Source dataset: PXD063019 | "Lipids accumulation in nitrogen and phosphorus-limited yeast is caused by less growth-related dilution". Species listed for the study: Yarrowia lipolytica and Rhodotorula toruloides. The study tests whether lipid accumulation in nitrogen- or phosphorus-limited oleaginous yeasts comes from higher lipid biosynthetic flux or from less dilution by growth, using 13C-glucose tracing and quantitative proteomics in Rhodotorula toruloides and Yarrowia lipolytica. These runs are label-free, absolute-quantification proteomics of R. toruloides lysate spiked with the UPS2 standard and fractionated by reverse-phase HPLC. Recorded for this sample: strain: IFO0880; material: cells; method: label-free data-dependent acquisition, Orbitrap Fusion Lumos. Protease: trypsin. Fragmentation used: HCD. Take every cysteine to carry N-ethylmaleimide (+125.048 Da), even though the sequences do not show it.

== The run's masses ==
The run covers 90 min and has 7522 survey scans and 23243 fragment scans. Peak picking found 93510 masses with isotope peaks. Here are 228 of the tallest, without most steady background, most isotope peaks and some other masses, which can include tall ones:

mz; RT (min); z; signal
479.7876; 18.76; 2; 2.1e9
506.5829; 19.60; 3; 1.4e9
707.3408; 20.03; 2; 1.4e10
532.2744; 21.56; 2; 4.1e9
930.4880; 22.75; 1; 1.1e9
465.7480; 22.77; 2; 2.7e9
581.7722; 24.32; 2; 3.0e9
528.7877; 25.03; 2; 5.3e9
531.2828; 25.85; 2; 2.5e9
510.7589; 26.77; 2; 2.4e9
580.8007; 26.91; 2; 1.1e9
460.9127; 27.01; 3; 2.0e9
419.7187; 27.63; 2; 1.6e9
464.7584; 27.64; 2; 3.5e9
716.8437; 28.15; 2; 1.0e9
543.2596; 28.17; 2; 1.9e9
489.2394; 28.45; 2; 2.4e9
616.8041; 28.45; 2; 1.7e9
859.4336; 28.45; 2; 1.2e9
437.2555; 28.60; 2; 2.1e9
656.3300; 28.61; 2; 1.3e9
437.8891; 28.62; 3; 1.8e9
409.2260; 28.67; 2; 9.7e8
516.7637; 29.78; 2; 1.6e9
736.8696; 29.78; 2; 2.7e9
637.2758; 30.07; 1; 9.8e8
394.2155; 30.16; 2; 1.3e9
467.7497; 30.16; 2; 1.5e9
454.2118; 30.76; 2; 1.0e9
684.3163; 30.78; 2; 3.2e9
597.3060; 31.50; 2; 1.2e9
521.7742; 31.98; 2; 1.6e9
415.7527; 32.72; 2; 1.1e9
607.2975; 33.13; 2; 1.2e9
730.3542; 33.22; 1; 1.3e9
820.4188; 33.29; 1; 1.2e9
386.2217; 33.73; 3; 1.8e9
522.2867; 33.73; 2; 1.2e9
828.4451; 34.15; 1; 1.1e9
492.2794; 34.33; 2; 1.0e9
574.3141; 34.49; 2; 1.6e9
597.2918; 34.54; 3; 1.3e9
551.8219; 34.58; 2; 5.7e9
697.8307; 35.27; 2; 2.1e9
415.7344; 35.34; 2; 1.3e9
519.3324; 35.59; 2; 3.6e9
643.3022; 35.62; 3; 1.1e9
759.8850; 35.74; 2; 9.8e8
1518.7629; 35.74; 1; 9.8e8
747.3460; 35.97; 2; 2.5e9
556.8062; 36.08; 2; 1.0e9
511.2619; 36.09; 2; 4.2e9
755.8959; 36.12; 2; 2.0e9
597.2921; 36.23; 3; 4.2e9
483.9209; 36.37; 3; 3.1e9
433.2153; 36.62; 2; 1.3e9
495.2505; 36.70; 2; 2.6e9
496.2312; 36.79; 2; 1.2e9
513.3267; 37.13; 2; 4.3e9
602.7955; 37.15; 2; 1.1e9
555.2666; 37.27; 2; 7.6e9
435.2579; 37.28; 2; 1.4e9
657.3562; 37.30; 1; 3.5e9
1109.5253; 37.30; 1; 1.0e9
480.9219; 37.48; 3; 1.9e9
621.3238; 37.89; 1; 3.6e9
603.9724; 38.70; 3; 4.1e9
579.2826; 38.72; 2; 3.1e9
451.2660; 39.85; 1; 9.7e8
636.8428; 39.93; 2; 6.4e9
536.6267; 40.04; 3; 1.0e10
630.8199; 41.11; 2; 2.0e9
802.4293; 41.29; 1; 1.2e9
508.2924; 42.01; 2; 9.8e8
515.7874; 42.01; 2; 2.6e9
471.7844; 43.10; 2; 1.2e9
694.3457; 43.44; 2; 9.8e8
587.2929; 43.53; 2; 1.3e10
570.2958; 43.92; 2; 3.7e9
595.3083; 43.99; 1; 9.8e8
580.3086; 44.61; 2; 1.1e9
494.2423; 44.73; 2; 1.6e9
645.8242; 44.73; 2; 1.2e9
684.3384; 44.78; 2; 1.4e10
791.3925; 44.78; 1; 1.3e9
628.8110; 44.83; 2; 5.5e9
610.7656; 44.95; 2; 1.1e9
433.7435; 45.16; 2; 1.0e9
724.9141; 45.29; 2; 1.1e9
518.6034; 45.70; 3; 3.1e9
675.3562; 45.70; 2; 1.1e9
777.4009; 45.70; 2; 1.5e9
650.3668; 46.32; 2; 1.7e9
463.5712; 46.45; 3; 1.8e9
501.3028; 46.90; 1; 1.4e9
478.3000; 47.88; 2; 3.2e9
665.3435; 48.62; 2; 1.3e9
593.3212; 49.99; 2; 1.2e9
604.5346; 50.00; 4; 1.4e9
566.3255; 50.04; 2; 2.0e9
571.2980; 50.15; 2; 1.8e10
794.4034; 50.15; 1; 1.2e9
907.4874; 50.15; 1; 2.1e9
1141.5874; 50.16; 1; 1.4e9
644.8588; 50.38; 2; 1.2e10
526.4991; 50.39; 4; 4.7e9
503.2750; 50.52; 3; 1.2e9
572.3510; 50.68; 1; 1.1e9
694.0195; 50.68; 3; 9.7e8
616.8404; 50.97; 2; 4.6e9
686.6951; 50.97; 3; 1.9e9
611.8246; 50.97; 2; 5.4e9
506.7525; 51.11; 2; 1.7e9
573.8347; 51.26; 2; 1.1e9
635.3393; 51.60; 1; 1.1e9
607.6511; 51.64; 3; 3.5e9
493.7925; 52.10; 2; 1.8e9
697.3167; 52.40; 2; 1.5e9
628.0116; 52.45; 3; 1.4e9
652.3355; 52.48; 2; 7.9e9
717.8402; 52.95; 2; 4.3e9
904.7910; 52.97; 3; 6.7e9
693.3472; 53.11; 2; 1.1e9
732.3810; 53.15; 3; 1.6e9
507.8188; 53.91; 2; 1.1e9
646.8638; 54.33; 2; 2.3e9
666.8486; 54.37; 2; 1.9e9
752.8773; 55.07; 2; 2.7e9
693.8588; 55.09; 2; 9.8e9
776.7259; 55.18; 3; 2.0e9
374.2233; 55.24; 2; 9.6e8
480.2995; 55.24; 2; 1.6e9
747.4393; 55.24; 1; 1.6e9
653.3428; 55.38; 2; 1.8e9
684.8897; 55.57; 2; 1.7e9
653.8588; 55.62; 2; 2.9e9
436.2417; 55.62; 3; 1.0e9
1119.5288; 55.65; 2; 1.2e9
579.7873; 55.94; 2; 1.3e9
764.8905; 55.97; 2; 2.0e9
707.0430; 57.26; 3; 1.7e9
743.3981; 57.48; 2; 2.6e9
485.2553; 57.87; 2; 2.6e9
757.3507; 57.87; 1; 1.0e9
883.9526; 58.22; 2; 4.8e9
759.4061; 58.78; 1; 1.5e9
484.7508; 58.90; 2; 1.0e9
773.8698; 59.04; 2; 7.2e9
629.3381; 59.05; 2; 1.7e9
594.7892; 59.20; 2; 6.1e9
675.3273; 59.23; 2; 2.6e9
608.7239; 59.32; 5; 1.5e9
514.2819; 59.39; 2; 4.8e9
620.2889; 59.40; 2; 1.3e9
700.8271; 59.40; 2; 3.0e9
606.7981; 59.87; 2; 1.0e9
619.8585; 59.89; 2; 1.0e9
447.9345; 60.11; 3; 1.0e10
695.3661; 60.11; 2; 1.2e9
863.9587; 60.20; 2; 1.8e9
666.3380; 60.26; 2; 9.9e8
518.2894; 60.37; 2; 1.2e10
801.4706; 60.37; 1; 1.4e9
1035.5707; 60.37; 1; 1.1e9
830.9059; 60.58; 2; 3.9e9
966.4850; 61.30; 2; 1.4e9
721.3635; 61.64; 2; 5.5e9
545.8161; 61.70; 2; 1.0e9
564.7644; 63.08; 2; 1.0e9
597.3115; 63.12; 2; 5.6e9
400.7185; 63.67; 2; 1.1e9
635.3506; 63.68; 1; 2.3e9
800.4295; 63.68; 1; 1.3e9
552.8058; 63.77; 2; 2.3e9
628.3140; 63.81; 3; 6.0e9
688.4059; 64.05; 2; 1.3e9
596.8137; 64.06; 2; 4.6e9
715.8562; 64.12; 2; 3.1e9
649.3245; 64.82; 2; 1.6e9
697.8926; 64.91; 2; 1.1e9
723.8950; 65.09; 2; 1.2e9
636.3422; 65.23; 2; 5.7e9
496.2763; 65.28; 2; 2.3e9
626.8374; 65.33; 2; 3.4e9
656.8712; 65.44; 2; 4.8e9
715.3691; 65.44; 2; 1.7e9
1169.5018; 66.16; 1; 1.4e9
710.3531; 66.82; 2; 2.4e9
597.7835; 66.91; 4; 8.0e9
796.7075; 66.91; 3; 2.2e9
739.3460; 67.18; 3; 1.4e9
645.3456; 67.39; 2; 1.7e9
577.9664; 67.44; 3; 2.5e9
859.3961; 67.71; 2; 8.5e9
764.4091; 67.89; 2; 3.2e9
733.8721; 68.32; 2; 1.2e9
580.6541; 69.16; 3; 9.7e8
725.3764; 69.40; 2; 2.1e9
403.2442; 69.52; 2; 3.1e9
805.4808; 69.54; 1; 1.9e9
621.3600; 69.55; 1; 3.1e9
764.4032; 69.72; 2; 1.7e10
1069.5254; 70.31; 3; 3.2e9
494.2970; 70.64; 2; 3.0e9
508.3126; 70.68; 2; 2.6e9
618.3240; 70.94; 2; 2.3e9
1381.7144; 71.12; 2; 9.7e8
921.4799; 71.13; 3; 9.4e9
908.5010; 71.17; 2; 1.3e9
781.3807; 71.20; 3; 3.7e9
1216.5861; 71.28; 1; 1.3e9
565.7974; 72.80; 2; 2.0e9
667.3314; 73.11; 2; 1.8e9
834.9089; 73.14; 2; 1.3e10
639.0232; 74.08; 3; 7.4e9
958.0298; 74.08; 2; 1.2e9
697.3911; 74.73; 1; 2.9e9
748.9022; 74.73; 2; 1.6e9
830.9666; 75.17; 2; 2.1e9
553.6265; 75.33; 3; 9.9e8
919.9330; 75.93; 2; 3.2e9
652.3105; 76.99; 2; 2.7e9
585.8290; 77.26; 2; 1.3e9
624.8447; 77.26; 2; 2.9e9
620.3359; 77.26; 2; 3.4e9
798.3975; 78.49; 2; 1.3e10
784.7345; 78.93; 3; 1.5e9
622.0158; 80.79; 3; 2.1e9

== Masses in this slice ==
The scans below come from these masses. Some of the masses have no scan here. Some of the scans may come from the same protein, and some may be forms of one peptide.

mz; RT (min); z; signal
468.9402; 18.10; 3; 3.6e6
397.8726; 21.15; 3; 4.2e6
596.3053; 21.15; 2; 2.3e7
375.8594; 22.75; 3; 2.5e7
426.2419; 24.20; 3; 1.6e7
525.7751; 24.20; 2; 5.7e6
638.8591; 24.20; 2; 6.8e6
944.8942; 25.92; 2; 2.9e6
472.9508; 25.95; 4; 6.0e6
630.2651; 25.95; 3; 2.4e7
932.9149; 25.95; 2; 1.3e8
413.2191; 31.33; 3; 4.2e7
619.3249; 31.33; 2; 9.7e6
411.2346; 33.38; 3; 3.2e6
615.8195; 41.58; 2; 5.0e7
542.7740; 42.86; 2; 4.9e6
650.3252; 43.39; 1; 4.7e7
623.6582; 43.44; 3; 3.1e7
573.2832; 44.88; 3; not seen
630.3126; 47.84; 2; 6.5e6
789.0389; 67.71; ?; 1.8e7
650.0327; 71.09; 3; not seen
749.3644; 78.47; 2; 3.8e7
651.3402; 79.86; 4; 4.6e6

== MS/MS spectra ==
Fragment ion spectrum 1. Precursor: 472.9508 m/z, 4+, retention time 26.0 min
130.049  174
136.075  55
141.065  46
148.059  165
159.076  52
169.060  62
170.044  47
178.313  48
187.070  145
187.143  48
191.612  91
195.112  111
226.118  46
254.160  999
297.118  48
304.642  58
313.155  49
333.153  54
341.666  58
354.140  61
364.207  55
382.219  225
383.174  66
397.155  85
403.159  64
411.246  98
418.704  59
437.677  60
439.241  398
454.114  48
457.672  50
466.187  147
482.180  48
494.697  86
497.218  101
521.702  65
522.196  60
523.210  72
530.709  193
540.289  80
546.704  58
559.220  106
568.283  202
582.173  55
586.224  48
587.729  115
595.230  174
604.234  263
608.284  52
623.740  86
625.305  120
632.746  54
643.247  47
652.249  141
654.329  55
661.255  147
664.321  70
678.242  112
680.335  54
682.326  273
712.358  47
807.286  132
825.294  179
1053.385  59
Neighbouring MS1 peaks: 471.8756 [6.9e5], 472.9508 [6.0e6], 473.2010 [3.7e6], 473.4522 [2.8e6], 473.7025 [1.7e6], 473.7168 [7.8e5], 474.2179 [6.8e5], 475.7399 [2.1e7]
Matched peaks: 148.06 (y1) | 825.29 (y8) | 1053.39 (y10) | 254.16 (b2) | 382.22 (b3) | 191.61 (b3 2+) | 439.24 (b4) | 568.28 (b5) | 625.31 (b6) | 313.16 (b6 2+) | 682.33 (b7) | 341.67 (b7 2+) | 418.70 (b9 2+) | 130.05 (y1-H2O) | 454.11 (y5-H2O) | 582.17 (y6-H2O) | 807.29 (y8-H2O) | 364.21 (b3-H2O) | 304.64 (b6-NH3 2+) | 664.32 (b7-H2O) | 333.15 (b7-NH3 2+) | 411.25 (a4) | 540.29 (a5) | 654.33 (a7) | 159.08 (internal GE-CO) | 169.06 (internal GE-H2O) | 187.07 (internal GE) | 226.12 (internal PQ) | 383.17 (internal PGPM) | 608.28 (internal PGPMPQ)
First choice: RPQGEGGPGPMPQQGGGEE, carrying an aluminium ion in place of three protons (+23.958 Da) at an undetermined site
Confidence: probable, 90%

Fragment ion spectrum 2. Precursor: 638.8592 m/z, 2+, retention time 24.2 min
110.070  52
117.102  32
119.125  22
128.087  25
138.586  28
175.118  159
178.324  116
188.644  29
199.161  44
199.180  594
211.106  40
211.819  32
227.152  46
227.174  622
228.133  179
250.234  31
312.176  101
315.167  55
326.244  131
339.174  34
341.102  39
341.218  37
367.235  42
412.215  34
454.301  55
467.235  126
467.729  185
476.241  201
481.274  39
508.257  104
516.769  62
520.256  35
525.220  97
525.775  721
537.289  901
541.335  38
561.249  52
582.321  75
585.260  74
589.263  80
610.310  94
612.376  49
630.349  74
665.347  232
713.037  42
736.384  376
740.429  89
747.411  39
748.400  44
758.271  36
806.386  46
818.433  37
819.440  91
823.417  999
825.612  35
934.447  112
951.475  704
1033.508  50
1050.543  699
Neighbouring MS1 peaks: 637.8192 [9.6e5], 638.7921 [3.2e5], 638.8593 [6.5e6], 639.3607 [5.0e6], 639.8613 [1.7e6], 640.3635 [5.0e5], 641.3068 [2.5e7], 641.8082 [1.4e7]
Matched peaks: 175.12 (y1) | 312.18 (y2) | 537.29 (y4) | 665.35 (y5) | 736.38 (y6) | 823.42 (y7) | 412.22 (y7 2+) | 951.48 (y8) | 476.24 (y8 2+) | 1050.54 (y9) | 525.78 (y9 2+) | 582.32 (y10 2+) | 227.17 (b2) | 326.24 (b3) | 454.30 (b4) | 541.34 (b5) | 612.38 (b6) | 740.43 (b7) | 806.39 (y7-NH3) | 934.45 (y8-NH3) | 467.24 (y8-H2O 2+) | 467.73 (y8-NH3 2+) | 1033.51 (y9-NH3) | 516.77 (y9-H2O 2+) | 199.18 (a2) | 630.35 (p-NH3 2+) | 228.13 (internal VQ) | 315.17 (internal VQS) | 341.22 (internal IVQ) | 110.07 (H immonium)
First choice: LIVQSAQPQHR
Confidence: confident, 99%

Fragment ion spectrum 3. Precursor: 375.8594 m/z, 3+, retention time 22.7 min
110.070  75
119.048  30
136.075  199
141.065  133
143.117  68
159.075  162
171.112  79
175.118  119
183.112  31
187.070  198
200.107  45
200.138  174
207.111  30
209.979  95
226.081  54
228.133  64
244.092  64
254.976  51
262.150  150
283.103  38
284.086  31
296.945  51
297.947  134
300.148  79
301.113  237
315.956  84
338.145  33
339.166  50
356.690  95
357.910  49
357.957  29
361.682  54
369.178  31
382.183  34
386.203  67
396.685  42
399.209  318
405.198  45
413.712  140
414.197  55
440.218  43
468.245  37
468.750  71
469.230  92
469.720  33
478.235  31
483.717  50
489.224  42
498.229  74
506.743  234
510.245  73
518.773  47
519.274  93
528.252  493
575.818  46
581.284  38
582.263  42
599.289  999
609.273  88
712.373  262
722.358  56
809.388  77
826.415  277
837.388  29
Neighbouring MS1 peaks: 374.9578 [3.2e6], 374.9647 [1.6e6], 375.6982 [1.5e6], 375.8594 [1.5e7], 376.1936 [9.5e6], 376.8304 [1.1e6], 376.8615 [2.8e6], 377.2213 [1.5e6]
Matched peaks: 175.12 (y1) | 262.15 (y2) | 399.21 (y3) | 200.11 (y3 2+) | 528.25 (y4) | 599.29 (y5) | 300.15 (y5 2+) | 712.37 (y6) | 356.69 (y6 2+) | 826.42 (y7) | 413.71 (y7 2+) | 478.24 (y8 2+) | 506.74 (y9 2+) | 171.11 (b2) | 414.20 (b4) | 382.18 (y3-NH3) | 510.25 (y4-H2O) | 582.26 (y5-NH3) | 809.39 (y7-NH3) | 405.20 (y7-NH3 2+) | 469.23 (y8-H2O 2+) | 469.72 (y8-NH3 2+) | 498.23 (y9-NH3 2+) | 143.12 (a2) | 386.20 (a4) | 159.08 (internal GE-CO) | 187.07 (internal GE) | 200.14 (internal NL-CO) | 226.08 (internal EN-H2O) | 228.13 (internal NL) | 244.09 (internal EN) | 283.10 (internal GEN-H2O) | 301.11 (internal GEN) | 338.15 (internal AEH) | 110.07 (H immonium)
First choice: LGENLAEHSR
Confidence: confident, 99%

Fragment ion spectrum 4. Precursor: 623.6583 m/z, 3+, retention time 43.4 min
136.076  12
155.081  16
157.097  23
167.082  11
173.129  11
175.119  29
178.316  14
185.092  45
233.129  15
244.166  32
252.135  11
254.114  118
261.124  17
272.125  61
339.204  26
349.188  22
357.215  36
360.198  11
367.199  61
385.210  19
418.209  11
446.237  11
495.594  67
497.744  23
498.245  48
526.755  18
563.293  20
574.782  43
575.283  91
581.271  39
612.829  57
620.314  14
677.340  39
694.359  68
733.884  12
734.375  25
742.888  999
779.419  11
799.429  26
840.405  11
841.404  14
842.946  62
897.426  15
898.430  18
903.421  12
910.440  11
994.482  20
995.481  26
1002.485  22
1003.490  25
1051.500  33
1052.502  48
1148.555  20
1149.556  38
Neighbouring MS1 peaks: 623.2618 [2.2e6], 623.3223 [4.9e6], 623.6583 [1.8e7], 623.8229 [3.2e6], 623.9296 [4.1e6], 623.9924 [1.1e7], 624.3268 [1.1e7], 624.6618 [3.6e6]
Matched peaks: 175.12 (y1) | 349.19 (y3) | 446.24 (y4) | 563.29 (y10 2+) | 612.83 (y11 2+) | 694.36 (y12 2+) | 742.89 (y13 2+) | 799.43 (y14 2+) | 842.95 (y15 2+) | 185.09 (b2) | 272.13 (b3) | 385.21 (b4) | 779.42 (y7-NH3) | 733.88 (y13-H2O 2+) | 734.38 (y13-NH3 2+) | 167.08 (b2-H2O) | 254.11 (b3-H2O) | 367.20 (b4-H2O) | 157.10 (a2) | 357.22 (a4) | 233.13 (internal PY-CO) | 261.12 (internal PY) | 575.28 (internal PYVQS) | 136.08 (Y immonium)
First choice: SPSIPYVQSNPPRPSSR
Confidence: confident, 99%

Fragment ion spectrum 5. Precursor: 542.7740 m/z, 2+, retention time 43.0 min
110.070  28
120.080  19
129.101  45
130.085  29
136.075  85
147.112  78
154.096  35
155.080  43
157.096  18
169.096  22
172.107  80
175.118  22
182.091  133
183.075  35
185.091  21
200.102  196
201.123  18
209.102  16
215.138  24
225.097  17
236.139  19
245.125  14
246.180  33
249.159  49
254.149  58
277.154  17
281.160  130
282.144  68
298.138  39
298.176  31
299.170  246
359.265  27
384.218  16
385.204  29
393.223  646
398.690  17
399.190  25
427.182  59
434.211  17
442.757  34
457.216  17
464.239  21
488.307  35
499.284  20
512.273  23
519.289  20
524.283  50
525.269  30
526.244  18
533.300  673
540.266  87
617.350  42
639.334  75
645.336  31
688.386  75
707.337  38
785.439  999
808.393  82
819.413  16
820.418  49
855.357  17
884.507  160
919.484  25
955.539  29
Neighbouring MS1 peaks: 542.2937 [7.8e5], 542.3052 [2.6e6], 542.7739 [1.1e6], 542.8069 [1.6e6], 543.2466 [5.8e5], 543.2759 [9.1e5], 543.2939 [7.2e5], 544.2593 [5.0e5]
Matched peaks: none
First choice: none found

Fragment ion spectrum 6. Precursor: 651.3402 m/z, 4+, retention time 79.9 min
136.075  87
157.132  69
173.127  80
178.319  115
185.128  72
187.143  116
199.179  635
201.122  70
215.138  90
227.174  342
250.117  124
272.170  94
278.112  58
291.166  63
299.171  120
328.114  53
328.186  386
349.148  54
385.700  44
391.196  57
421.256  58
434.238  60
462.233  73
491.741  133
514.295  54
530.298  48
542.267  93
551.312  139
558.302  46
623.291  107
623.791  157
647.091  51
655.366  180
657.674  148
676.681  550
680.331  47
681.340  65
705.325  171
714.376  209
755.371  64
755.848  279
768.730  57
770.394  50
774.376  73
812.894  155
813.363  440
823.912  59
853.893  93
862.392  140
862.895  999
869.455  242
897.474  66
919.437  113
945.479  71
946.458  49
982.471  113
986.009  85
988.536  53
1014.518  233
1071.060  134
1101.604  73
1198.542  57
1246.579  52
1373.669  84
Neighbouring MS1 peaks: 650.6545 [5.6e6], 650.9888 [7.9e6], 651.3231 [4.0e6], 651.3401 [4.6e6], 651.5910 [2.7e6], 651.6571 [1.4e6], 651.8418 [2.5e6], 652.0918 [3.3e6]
Matched peaks: 421.26 (y3) | 655.37 (y5) | 328.19 (y5 2+) | 770.39 (y6) | 385.70 (y6 2+) | 982.47 (y8) | 491.74 (y8 2+) | 542.27 (y9 2+) | 1198.54 (y10) | 774.38 (y13 2+) | 823.91 (y14 2+) | 986.01 (y17 2+) | 657.67 (y17 3+) | 1014.52 (y18 2+) | 676.68 (y18 3+) | 1071.06 (y19 2+) | 714.38 (y19 3+) | 768.73 (y20 3+) | 185.13 (b2) | 299.17 (b3) | 462.23 (b4) | 157.13 (a2) | 434.24 (a4) | 647.09 (p-NH3 4+) | 328.11 (internal PDD) | 349.15 (internal ANY) | 391.20 (internal NYL) | 136.08 (Y immonium)
First choice: LANYLGPNLVHLVDTPDDPHVFR
Confidence: confident, 99%

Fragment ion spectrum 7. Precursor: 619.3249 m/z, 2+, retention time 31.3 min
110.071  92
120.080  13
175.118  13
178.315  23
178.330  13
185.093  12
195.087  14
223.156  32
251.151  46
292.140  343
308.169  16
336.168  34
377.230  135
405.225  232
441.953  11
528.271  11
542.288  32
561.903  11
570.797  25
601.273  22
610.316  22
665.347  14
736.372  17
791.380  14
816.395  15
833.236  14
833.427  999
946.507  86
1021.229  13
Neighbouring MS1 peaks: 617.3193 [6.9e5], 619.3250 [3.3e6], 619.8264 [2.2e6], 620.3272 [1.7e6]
Matched peaks: 175.12 (y1) | 736.37 (y7) | 833.43 (y8) | 946.51 (y9) | 542.29 (y10 2+) | 570.80 (y11 2+) | 292.14 (b3) | 405.23 (b4) | 816.40 (y8-NH3) | 377.23 (a4) | 610.32 (p-H2O 2+) | 195.09 (internal GH) | 223.16 (internal HI-CO) | 251.15 (internal HI) | 308.17 (internal GHI) | 110.07 (H immonium) | 120.08 (F immonium)
First choice: PGHIPASAFQGR
Confidence: confident, 99%

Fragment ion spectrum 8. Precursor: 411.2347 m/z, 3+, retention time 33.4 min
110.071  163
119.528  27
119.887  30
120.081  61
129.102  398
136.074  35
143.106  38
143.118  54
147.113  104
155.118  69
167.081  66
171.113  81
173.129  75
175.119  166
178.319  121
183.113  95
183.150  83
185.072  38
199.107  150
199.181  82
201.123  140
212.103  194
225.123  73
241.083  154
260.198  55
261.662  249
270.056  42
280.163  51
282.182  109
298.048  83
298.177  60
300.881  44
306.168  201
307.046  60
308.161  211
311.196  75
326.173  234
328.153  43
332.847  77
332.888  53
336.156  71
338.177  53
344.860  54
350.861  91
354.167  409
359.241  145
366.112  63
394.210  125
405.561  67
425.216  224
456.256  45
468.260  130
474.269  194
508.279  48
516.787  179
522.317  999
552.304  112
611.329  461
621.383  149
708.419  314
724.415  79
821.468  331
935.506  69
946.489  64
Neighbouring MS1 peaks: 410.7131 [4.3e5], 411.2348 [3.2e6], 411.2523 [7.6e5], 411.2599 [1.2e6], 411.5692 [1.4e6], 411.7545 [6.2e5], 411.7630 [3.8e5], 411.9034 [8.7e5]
Matched peaks: 175.12 (y1) | 359.24 (y3) | 474.27 (y4) | 611.33 (y5) | 306.17 (y5 2+) | 724.42 (y6) | 821.47 (y7) | 935.51 (y8) | 468.26 (y8 2+) | 516.79 (y9 2+) | 344.86 (y9 3+) | 552.30 (y10 2+) | 621.38 (b6) | 456.26 (y4-H2O) | 183.11 (b2-NH3) | 280.16 (b3-NH3) | 394.21 (b4-NH3) | 405.56 (p-NH3 3+) | 110.07 (H immonium)
First choice: KAPNPLHDLAR
Confidence: confident, 99%

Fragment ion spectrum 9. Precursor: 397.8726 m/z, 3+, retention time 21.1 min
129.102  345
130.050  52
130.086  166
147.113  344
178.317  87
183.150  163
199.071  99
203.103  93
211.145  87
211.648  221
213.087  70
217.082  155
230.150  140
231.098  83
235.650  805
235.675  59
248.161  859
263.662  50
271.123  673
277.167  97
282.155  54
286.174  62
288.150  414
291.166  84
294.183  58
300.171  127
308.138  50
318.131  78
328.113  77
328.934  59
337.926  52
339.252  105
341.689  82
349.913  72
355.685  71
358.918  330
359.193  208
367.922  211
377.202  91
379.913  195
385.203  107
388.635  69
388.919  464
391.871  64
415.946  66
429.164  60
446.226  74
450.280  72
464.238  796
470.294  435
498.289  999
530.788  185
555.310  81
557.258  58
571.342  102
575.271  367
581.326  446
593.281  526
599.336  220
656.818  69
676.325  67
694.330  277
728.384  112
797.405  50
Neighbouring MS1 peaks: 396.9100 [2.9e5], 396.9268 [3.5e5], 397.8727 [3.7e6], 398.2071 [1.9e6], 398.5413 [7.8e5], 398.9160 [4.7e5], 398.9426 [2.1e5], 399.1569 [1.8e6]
Matched peaks: 147.11 (y1) | 248.16 (y2) | 377.20 (y3) | 464.24 (y4) | 593.28 (y5) | 694.33 (y6) | 530.79 (y9 2+) | 288.15 (b2) | 385.20 (b3) | 498.29 (b4) | 599.34 (b5) | 300.17 (b5 2+) | 728.38 (b6) | 129.10 (y1-H2O) | 130.09 (y1-NH3) | 230.15 (y2-H2O) | 359.19 (y3-H2O) | 446.23 (y4-H2O) | 575.27 (y5-H2O) | 676.33 (y6-H2O) | 271.12 (b2-NH3) | 581.33 (b5-H2O) | 291.17 (b5-H2O 2+) | 355.69 (b6-H2O 2+) | 797.41 (b7-H2O) | 470.29 (a4) | 571.34 (a5) | 391.87 (p-H2O 3+) | 183.15 (internal PL-CO) | 199.07 (internal ES-H2O) | 203.10 (internal TE-CO) | 211.15 (internal PL) | 213.09 (internal TE-H2O) | 217.08 (internal ES) | 231.10 (internal TE) | 318.13 (internal TES)
First choice: MRPLTESETK
Confidence: confident, 99%

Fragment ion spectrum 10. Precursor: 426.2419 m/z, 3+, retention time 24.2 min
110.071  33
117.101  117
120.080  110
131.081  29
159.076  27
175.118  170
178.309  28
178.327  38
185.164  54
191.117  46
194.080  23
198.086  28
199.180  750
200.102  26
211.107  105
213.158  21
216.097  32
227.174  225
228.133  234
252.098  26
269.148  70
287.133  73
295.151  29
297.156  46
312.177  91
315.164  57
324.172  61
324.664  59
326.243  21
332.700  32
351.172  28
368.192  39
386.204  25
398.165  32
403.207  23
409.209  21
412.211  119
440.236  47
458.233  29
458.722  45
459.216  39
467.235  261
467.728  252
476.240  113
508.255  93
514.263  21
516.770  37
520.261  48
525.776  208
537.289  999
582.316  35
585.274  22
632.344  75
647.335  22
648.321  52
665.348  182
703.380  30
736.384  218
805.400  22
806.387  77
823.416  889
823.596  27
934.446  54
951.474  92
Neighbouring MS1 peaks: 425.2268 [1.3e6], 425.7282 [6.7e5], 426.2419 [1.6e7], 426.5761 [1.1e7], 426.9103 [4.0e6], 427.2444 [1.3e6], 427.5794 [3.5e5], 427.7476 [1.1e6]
Same neutral mass as scan 2, in a different charge state and at about the same time. Recurring here: scan 2's y5, y6, y7, y7 2+, y8, y8 2+, y9 2+ and y10 2+.
Matched peaks: 175.12 (y1) | 312.18 (y2) | 440.24 (y3) | 537.29 (y4) | 269.15 (y4 2+) | 665.35 (y5) | 736.38 (y6) | 823.42 (y7) | 412.21 (y7 2+) | 951.47 (y8) | 476.24 (y8 2+) | 525.78 (y9 2+) | 582.32 (y10 2+) | 227.17 (b2) | 326.24 (b3) | 295.15 (y2-NH3) | 520.26 (y4-NH3) | 648.32 (y5-NH3) | 324.66 (y5-NH3 2+) | 805.40 (y7-H2O) | 806.39 (y7-NH3) | 403.21 (y7-H2O 2+) | 934.45 (y8-NH3) | 467.24 (y8-H2O 2+) | 467.73 (y8-NH3 2+) | 516.77 (y9-H2O 2+) | 199.18 (a2) | 131.08 (internal SA-CO) | 159.08 (internal SA) | 185.16 (internal IV-CO) | 198.09 (internal QS-H2O) | 200.10 (internal AQ) | 213.16 (internal IV) | 216.10 (internal QS) | 228.13 (internal VQ) | 287.13 (internal QSA) | 297.16 (internal AQP) | 315.16 (internal VQS) | 386.20 (internal VQSA) | 110.07 (H immonium)
First choice: LIVQSAQPQHR
Confidence: confident, 99%

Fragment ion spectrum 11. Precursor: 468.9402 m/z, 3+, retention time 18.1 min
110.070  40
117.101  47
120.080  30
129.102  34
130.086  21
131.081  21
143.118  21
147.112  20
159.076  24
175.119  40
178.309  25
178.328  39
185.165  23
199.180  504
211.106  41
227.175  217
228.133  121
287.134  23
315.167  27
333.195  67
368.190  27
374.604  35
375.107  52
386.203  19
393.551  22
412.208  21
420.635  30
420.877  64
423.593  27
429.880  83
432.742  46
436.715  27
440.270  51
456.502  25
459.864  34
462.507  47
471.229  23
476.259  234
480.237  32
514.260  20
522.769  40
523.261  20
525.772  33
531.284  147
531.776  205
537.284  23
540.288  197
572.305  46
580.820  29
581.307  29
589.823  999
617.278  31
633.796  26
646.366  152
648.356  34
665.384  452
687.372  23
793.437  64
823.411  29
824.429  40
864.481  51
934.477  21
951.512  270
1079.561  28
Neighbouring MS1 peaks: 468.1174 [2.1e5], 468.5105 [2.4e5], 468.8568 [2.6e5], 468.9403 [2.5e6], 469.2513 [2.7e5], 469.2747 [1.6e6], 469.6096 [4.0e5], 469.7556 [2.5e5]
Against scan 10, the neutral mass is about 128.09 Da heavier. Recurring here: that scan's b2. Moved by the same mass, divided by the ion's charge: that scan's y2 to 440.27 (y3 here), y4 to 665.38 (y5 here), y4 2+ to 333.20 (y5 2+ here), y5 to 793.44 (y6 here), y6 to 864.48 (y7 here).
Matched peaks: 147.11 (y1) | 440.27 (y3) | 665.38 (y5) | 333.20 (y5 2+) | 793.44 (y6) | 864.48 (y7) | 432.74 (y7 2+) | 951.51 (y8) | 476.26 (y8 2+) | 1079.56 (y9) | 540.29 (y9 2+) | 589.82 (y10 2+) | 393.55 (y10 3+) | 646.37 (y11 2+) | 227.18 (b2) | 129.10 (y1-H2O) | 130.09 (y1-NH3) | 648.36 (y5-NH3) | 934.48 (y8-NH3) | 531.28 (y9-H2O 2+) | 531.78 (y9-NH3 2+) | 580.82 (y10-H2O 2+) | 581.31 (y10-NH3 2+) | 199.18 (a2) | 131.08 (internal SA-CO) | 159.08 (internal SA) | 228.13 (internal VQ) | 287.13 (internal QSA) | 315.17 (internal VQS) | 386.20 (internal VQSA) | 110.07 (H immonium)
First choice: LIVQSAQPQHRK
Confidence: confident, 99%

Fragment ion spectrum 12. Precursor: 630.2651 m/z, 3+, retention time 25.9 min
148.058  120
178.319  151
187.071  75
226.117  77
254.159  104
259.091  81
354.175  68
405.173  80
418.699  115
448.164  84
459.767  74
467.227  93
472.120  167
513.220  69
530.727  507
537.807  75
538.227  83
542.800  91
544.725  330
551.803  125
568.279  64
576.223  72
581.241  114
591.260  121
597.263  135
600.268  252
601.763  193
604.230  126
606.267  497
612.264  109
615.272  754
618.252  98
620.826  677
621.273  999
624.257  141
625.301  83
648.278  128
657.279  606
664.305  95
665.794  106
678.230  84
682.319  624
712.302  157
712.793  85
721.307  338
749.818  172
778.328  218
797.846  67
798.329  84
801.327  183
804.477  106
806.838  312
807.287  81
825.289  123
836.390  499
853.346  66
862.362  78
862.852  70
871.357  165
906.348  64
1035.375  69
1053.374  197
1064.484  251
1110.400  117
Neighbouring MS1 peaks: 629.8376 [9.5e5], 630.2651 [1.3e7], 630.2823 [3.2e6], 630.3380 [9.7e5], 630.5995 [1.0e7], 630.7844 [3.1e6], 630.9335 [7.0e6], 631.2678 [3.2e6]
The same neutral mass and time as scan 1, whose b2, b5, b6, b7, b9 2+, y8 and y10 recur. So it is probably the same peptide, though this scan can't settle it alone.
Matched peaks: none
First choice: unidentified

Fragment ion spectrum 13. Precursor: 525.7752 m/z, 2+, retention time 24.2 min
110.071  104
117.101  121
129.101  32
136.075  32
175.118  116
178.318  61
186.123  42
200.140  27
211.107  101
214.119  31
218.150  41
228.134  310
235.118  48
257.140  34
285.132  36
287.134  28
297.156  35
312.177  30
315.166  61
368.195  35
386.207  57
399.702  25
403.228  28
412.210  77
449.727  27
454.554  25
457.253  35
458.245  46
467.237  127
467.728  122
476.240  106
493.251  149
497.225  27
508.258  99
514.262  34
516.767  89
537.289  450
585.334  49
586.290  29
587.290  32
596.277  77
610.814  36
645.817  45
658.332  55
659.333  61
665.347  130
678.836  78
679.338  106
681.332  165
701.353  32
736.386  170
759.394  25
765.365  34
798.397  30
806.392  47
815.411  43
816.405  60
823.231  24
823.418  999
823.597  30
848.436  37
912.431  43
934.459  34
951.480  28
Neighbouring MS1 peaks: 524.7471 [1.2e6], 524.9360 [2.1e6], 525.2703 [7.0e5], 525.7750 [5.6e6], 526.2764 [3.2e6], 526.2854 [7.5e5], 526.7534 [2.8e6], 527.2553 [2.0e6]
Against scan 2, the neutral mass is about 226.17 Da lighter. The two peak together, so the shorter may have broken off the longer in the ion source. Recurring here: that scan's y2, y4, y5, y6, y7, y7 2+, y8 and y8 2+. Shifted by that mass: that scan's b4 to 228.13 (b2 here), b5 to 315.17 (b3 here), b6 to 386.21 (b4 here), b7 to 514.26 (b5 here).
Matched peaks: 175.12 (y1) | 312.18 (y2) | 537.29 (y4) | 665.35 (y5) | 736.39 (y6) | 823.42 (y7) | 412.21 (y7 2+) | 951.48 (y8) | 476.24 (y8 2+) | 228.13 (b2) | 315.17 (b3) | 386.21 (b4) | 514.26 (b5) | 806.39 (y7-NH3) | 934.46 (y8-NH3) | 467.24 (y8-H2O 2+) | 467.73 (y8-NH3 2+) | 211.11 (b2-NH3) | 297.16 (b3-H2O) | 368.20 (b4-H2O) | 200.14 (a2) | 516.77 (p-H2O 2+) | 287.13 (internal QSA) | 110.07 (H immonium)
First choice: VQSAQPQHR
Confidence: confident, 99%

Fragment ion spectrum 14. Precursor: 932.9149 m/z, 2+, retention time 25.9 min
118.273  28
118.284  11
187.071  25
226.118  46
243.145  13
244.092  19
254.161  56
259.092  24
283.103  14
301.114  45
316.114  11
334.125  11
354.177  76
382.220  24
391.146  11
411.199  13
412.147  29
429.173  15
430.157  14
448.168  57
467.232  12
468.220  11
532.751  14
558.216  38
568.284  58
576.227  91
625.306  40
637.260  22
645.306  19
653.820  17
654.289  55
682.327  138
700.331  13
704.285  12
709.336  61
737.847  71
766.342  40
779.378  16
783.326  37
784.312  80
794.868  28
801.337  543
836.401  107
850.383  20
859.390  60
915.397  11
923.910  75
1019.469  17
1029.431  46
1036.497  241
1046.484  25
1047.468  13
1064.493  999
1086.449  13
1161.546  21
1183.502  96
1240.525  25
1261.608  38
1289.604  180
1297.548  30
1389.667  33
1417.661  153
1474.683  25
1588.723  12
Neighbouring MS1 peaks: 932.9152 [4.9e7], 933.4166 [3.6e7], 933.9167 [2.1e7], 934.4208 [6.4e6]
Compared with scan 1, the neutral mass is about 23.96 Da lighter. The peaks in common include scan 1's b2, b3, b5, b6 and b7. Moved by the same mass: scan 1's y8 to 801.34, y10 to 1029.43.
Matched peaks: 334.13 (y3) | 391.15 (y4) | 448.17 (y5) | 576.23 (y6) | 704.29 (y7) | 801.34 (y8) | 1029.43 (y10) | 1086.45 (y11) | 1183.50 (y12) | 1240.53 (y13) | 1297.55 (y14) | 254.16 (b2) | 382.22 (b3) | 568.28 (b5) | 625.31 (b6) | 682.33 (b7) | 779.38 (b8) | 836.40 (b9) | 467.23 (b10 2+) | 1064.49 (b11) | 532.75 (b11 2+) | 1161.55 (b12) | 1289.60 (b13) | 645.31 (b13 2+) | 1417.66 (b14) | 709.34 (b14 2+) | 1474.68 (b15) | 737.85 (b15 2+) | 1588.72 (b17) | 794.87 (b17 2+) | 859.39 (b18 2+) | 259.09 (y2-H2O) | 316.11 (y3-H2O) | 430.16 (y5-H2O) | 558.22 (y6-H2O) | 783.33 (y8-H2O) | 784.31 (y8-NH3) | 1046.48 (b11-H2O) | 1047.47 (b11-NH3) | 700.33 (b14-H2O 2+) | 850.38 (b18-H2O 2+) | 1036.50 (a11) | 1261.61 (a13) | 1389.67 (a14) | 923.91 (p-H2O 2+) | 187.07 (internal GE) | 226.12 (internal PQ) | 244.09 (internal GEG) | 301.11 (internal GEGG) | 354.18 (internal PQQ) | 411.20 (internal PQQG) | 468.22 (internal PQQGG)
First choice: RPQGEGGPGPMPQQGGGEE
Confidence: confident, 99%

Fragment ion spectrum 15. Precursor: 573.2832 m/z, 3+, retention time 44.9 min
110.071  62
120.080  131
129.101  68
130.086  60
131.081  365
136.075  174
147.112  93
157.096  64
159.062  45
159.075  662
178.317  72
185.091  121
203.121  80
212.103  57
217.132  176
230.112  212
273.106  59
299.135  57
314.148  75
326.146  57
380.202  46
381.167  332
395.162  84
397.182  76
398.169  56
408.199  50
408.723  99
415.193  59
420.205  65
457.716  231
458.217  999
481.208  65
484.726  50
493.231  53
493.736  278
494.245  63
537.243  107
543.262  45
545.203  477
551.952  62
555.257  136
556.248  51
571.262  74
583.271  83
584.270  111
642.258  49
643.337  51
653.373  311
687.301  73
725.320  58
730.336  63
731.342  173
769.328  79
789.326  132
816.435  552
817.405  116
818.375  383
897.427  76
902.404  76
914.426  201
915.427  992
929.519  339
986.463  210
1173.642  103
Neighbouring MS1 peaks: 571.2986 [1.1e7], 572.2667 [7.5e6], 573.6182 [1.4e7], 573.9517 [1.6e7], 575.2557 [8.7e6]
Matched peaks: 147.11 (y1) | 653.37 (y6) | 816.44 (y7) | 408.72 (y7 2+) | 929.52 (y8) | 1173.64 (y10) | 212.10 (b2) | 398.17 (b4) | 545.20 (b5) | 642.26 (b6) | 789.33 (b7) | 902.40 (b8) | 687.30 (b12 2+) | 129.10 (y1-H2O) | 130.09 (y1-NH3) | 551.95 (p-CH4SO 3+) | 408.20 (internal GNHV) | 110.07 (H immonium) | 120.08 (F immonium) | 136.08 (Y immonium)
First choice: PNGEM[+15.9949]PFLYGNHVVK
Confidence: confident, 99%

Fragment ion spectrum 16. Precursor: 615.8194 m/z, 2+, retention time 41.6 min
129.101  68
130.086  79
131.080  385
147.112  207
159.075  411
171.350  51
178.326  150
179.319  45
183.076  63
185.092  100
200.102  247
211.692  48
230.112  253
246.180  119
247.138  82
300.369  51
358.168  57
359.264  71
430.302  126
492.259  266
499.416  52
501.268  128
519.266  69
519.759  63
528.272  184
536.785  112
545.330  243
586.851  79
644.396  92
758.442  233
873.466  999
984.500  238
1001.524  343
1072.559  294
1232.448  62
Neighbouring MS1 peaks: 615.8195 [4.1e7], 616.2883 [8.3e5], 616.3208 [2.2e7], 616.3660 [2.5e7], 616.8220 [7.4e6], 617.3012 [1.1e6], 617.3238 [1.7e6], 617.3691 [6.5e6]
Matched peaks: 147.11 (y1) | 246.18 (y2) | 359.26 (y3) | 430.30 (y4) | 545.33 (y5) | 644.40 (y6) | 758.44 (y7) | 873.47 (y8) | 1001.52 (y9) | 501.27 (y9 2+) | 1072.56 (y10) | 536.79 (y10 2+) | 159.08 (b2) | 230.11 (b3) | 358.17 (b4) | 129.10 (y1-H2O) | 130.09 (y1-NH3) | 984.50 (y9-NH3) | 492.26 (y9-H2O 2+) | 528.27 (y10-NH3 2+) | 131.08 (a2) | 200.10 (internal AQ)
First choice: SAAQDNVDALVK
Confidence: confident, 99%

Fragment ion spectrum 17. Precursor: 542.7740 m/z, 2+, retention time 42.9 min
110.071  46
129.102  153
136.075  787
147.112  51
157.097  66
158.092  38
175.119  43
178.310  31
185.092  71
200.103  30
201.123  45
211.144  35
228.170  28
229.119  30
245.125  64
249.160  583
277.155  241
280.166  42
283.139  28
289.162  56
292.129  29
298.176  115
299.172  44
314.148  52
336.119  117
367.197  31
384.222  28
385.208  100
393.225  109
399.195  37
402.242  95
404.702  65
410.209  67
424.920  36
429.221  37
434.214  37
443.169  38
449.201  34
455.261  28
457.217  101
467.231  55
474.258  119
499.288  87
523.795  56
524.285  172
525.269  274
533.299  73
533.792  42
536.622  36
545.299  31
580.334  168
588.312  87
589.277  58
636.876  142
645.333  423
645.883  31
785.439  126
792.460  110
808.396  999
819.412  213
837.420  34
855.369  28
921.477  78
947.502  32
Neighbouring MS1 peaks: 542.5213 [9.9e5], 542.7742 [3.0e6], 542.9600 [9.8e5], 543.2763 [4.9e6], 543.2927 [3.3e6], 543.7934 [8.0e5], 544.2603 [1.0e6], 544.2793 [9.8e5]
Matched peaks: 175.12 (y1) | 289.16 (y3) | 402.24 (y4) | 588.31 (y6) | 645.33 (y7) | 808.40 (y8) | 404.70 (y8 2+) | 921.48 (y9) | 277.16 (b2) | 158.09 (y1-NH3) | 249.16 (a2) | 136.08 (Y immonium)
First choice: YLYGGELGGR
Confidence: probable, 95%

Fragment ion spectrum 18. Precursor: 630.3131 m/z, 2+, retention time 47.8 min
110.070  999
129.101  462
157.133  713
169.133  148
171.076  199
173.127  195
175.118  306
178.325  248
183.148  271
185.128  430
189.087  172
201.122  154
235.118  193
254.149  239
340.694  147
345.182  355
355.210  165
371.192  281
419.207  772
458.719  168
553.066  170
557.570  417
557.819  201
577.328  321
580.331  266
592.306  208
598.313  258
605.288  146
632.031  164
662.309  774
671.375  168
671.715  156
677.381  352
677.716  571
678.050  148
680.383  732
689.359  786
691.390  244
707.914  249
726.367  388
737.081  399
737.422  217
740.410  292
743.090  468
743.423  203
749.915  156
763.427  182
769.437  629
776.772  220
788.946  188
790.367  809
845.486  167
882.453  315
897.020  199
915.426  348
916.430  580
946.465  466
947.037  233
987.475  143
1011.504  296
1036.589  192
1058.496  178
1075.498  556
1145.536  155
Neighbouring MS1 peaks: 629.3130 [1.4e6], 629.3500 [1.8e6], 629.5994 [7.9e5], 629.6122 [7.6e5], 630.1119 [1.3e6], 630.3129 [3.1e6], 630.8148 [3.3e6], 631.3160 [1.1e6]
Matched peaks: 175.12 (y1) | 419.21 (y3) | 605.29 (y4) | 662.31 (y5) | 790.37 (y6) | 946.47 (y8) | 1075.50 (y9) | 185.13 (b2) | 371.19 (b4) | 598.31 (b6) | 355.21 (y3-CH4SO) | 726.37 (y6-CH4SO) | 882.45 (y8-CH4SO) | 1011.50 (y9-CH4SO) | 157.13 (a2)
First choice: AIEGVQGWPM[+15.9949]R
Confidence: confident, 99%

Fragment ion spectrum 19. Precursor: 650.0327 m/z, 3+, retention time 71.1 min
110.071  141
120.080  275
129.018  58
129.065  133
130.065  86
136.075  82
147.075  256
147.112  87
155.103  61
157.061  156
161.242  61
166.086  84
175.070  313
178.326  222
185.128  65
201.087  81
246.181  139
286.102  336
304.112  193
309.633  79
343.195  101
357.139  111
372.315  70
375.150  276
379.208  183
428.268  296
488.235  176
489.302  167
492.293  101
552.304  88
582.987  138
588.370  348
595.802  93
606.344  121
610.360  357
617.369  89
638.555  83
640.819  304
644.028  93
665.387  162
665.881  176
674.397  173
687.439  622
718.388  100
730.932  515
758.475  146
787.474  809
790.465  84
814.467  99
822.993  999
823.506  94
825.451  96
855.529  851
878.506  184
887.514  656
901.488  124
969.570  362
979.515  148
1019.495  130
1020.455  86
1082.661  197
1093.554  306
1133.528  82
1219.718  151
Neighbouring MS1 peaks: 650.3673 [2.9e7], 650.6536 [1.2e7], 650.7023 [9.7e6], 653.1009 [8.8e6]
Matched peaks: 147.11 (y1) | 246.18 (y2) | 489.30 (y5) | 588.37 (y6) | 687.44 (y7) | 758.48 (y8) | 855.53 (y9) | 428.27 (y9 2+) | 969.57 (y10) | 1082.66 (y11) | 1219.72 (y12) | 610.36 (y12 2+) | 730.93 (y14 2+) | 787.47 (y15 2+) | 822.99 (y16 2+) | 887.51 (y17 2+) | 175.07 (b2) | 304.11 (b3) | 375.15 (b4) | 488.24 (b5) | 979.52 (b9) | 1093.55 (b10) | 901.49 (b18 2+) | 665.39 (y13-H2O 2+) | 665.88 (y13-NH3 2+) | 878.51 (y17-H2O 2+) | 157.06 (b2-H2O) | 286.10 (b3-H2O) | 357.14 (b4-H2O) | 147.08 (a2) | 644.03 (p-H2O 3+) | 185.13 (internal AL) | 201.09 (internal EA) | 343.20 (internal VVSG) | 379.21 (internal LQH) | 492.29 (internal LLQH) | 110.07 (H immonium)
First choice: SSEALLQHLNPAVVSGVVK
Confidence: confident, 99%

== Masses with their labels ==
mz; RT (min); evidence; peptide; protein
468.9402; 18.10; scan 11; LIVQSAQPQHRK; Mitochondrial carrier domain-containing protein (A0A0K3CJ60)
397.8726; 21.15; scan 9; MRPLTESETK; 60S ribosome subunit biogenesis protein NIP7 (A0A061ATT5)
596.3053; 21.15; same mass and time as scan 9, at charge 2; MRPLTESETK; 60S ribosome subunit biogenesis protein NIP7 (A0A061ATT5)
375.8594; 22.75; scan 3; LGENLAEHSR; BY PROTMAP: gi|472584052|gb|EMS21668.1| AP-3 complex subunit beta-2 [Rhodosporidium toruloides NP11] gi|647400305|emb|CDR45660.1| RHTO0S11e03092g1_1 [Rhodosporidium toruloides] (A0A0K3CBA0)
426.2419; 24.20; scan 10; LIVQSAQPQHR; Mitochondrial carrier domain-containing protein (A0A0K3CJ60)
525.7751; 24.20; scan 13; VQSAQPQHR; Mitochondrial carrier domain-containing protein (A0A0K3CJ60)
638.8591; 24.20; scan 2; LIVQSAQPQHR; Mitochondrial carrier domain-containing protein (A0A0K3CJ60)
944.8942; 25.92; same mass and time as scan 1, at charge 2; RPQGEGGPGPMPQQGGGEE + an aluminium ion in place of three protons (+23.958 Da) (site open); T-complex protein 1 subunit gamma (A0A2T0A4M0)
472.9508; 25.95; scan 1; RPQGEGGPGPMPQQGGGEE with an aluminium ion in place of three protons (+23.958 Da); the site is not settled; T-complex protein 1 subunit gamma (A0A2T0A4M0)
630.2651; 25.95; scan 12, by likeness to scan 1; RPQGEGGPGPMPQQGGGEE and an aluminium ion in place of three protons (+23.958 Da), position not fixed by the fragments; T-complex protein 1 subunit gamma (A0A2T0A4M0)
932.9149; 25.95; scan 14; RPQGEGGPGPMPQQGGGEE; T-complex protein 1 subunit gamma (A0A2T0A4M0)
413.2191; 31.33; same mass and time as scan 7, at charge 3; PGHIPASAFQGR; Cell division control protein (A0A2T0AJP0)
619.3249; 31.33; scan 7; PGHIPASAFQGR; Cell division control protein (A0A2T0AJP0)
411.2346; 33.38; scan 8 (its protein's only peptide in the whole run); KAPNPLHDLAR; PIN domain-containing protein (A0A2T0A3V2) (rests on one peptide)
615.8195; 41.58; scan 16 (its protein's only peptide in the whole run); SAAQDNVDALVK; BY PROTMAP: gi|472581057|gb|EMS18812.1| ubiquitin-protein ligase Sel1/Ubx2 [Rhodosporidium toruloides NP11] gi|647403173|emb|CDR49331.1| RHTO0S25e01464g1_1 [Rhodosporidium toruloides] (A0A0K3CJR6) (rests on one peptide)
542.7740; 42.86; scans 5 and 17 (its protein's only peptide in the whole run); YLYGGELGGR; Integral membrane protein DUF92-domain containing protein (A0A2S9ZX84) (rests on one peptide)
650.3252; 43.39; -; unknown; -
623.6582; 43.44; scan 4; SPSIPYVQSNPPRPSSR; Cell division control protein (A0A2T0AJP0)
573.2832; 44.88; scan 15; PNGEM[+15.9949]PFLYGNHVVK; 60S ribosome subunit biogenesis protein NIP7 (A0A061ATT5)
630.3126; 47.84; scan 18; AIEGVQGWPM[+15.9949]R; T-complex protein 1 subunit gamma (A0A2T0A4M0)
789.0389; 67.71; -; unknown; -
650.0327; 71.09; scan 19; SSEALLQHLNPAVVSGVVK; BY PROTMAP: gi|472584052|gb|EMS21668.1| AP-3 complex subunit beta-2 [Rhodosporidium toruloides NP11] gi|647400305|emb|CDR45660.1| RHTO0S11e03092g1_1 [Rhodosporidium toruloides] (A0A0K3CBA0)
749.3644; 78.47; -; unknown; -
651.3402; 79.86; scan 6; LANYLGPNLVHLVDTPDDPHVFR; 60S ribosome subunit biogenesis protein NIP7 (A0A061ATT5)

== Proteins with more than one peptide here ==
- Scans 1, 14 and 18: 2 peptides of T-complex protein 1 subunit gamma (AAT19DRAFT_15715, A0A2T0A4M0). These scans cover residues 426-436 and 524-542 of its 542 residues.
- Scans 2, 10, 11 and 13: 3 peptides of Mitochondrial carrier domain-containing protein (FGENESH: predicted gene_8.403, A0A0K3CJ60). These scans cover residues 287-298 of its 512 residues.
- Scans 3 and 19: 2 peptides of BY PROTMAP: gi|472584052|gb|EMS21668.1| AP-3 complex subunit beta-2 [Rhodosporidium toruloides NP11] gi|647400305|emb|CDR45660.1| RHTO0S11e03092g1_1 [Rhodosporidium toruloides] (FGENESH: predicted gene_3.112, A0A0K3CBA0). These scans cover residues 20-29 and 294-312 of its 831 residues.
- Scans 4 and 7: 2 peptides of Cell division control protein (AAT19DRAFT_9270, A0A2T0AJP0). These scans cover residues 474-485 and 612-628 of its 1002 residues.
- Scans 6, 9 and 15: 3 peptides of 60S ribosome subunit biogenesis protein NIP7 (RHTO0S_05e10902g, A0A061ATT5). These scans cover residues 1-10, 16-38 and 101-115 of its 180 residues.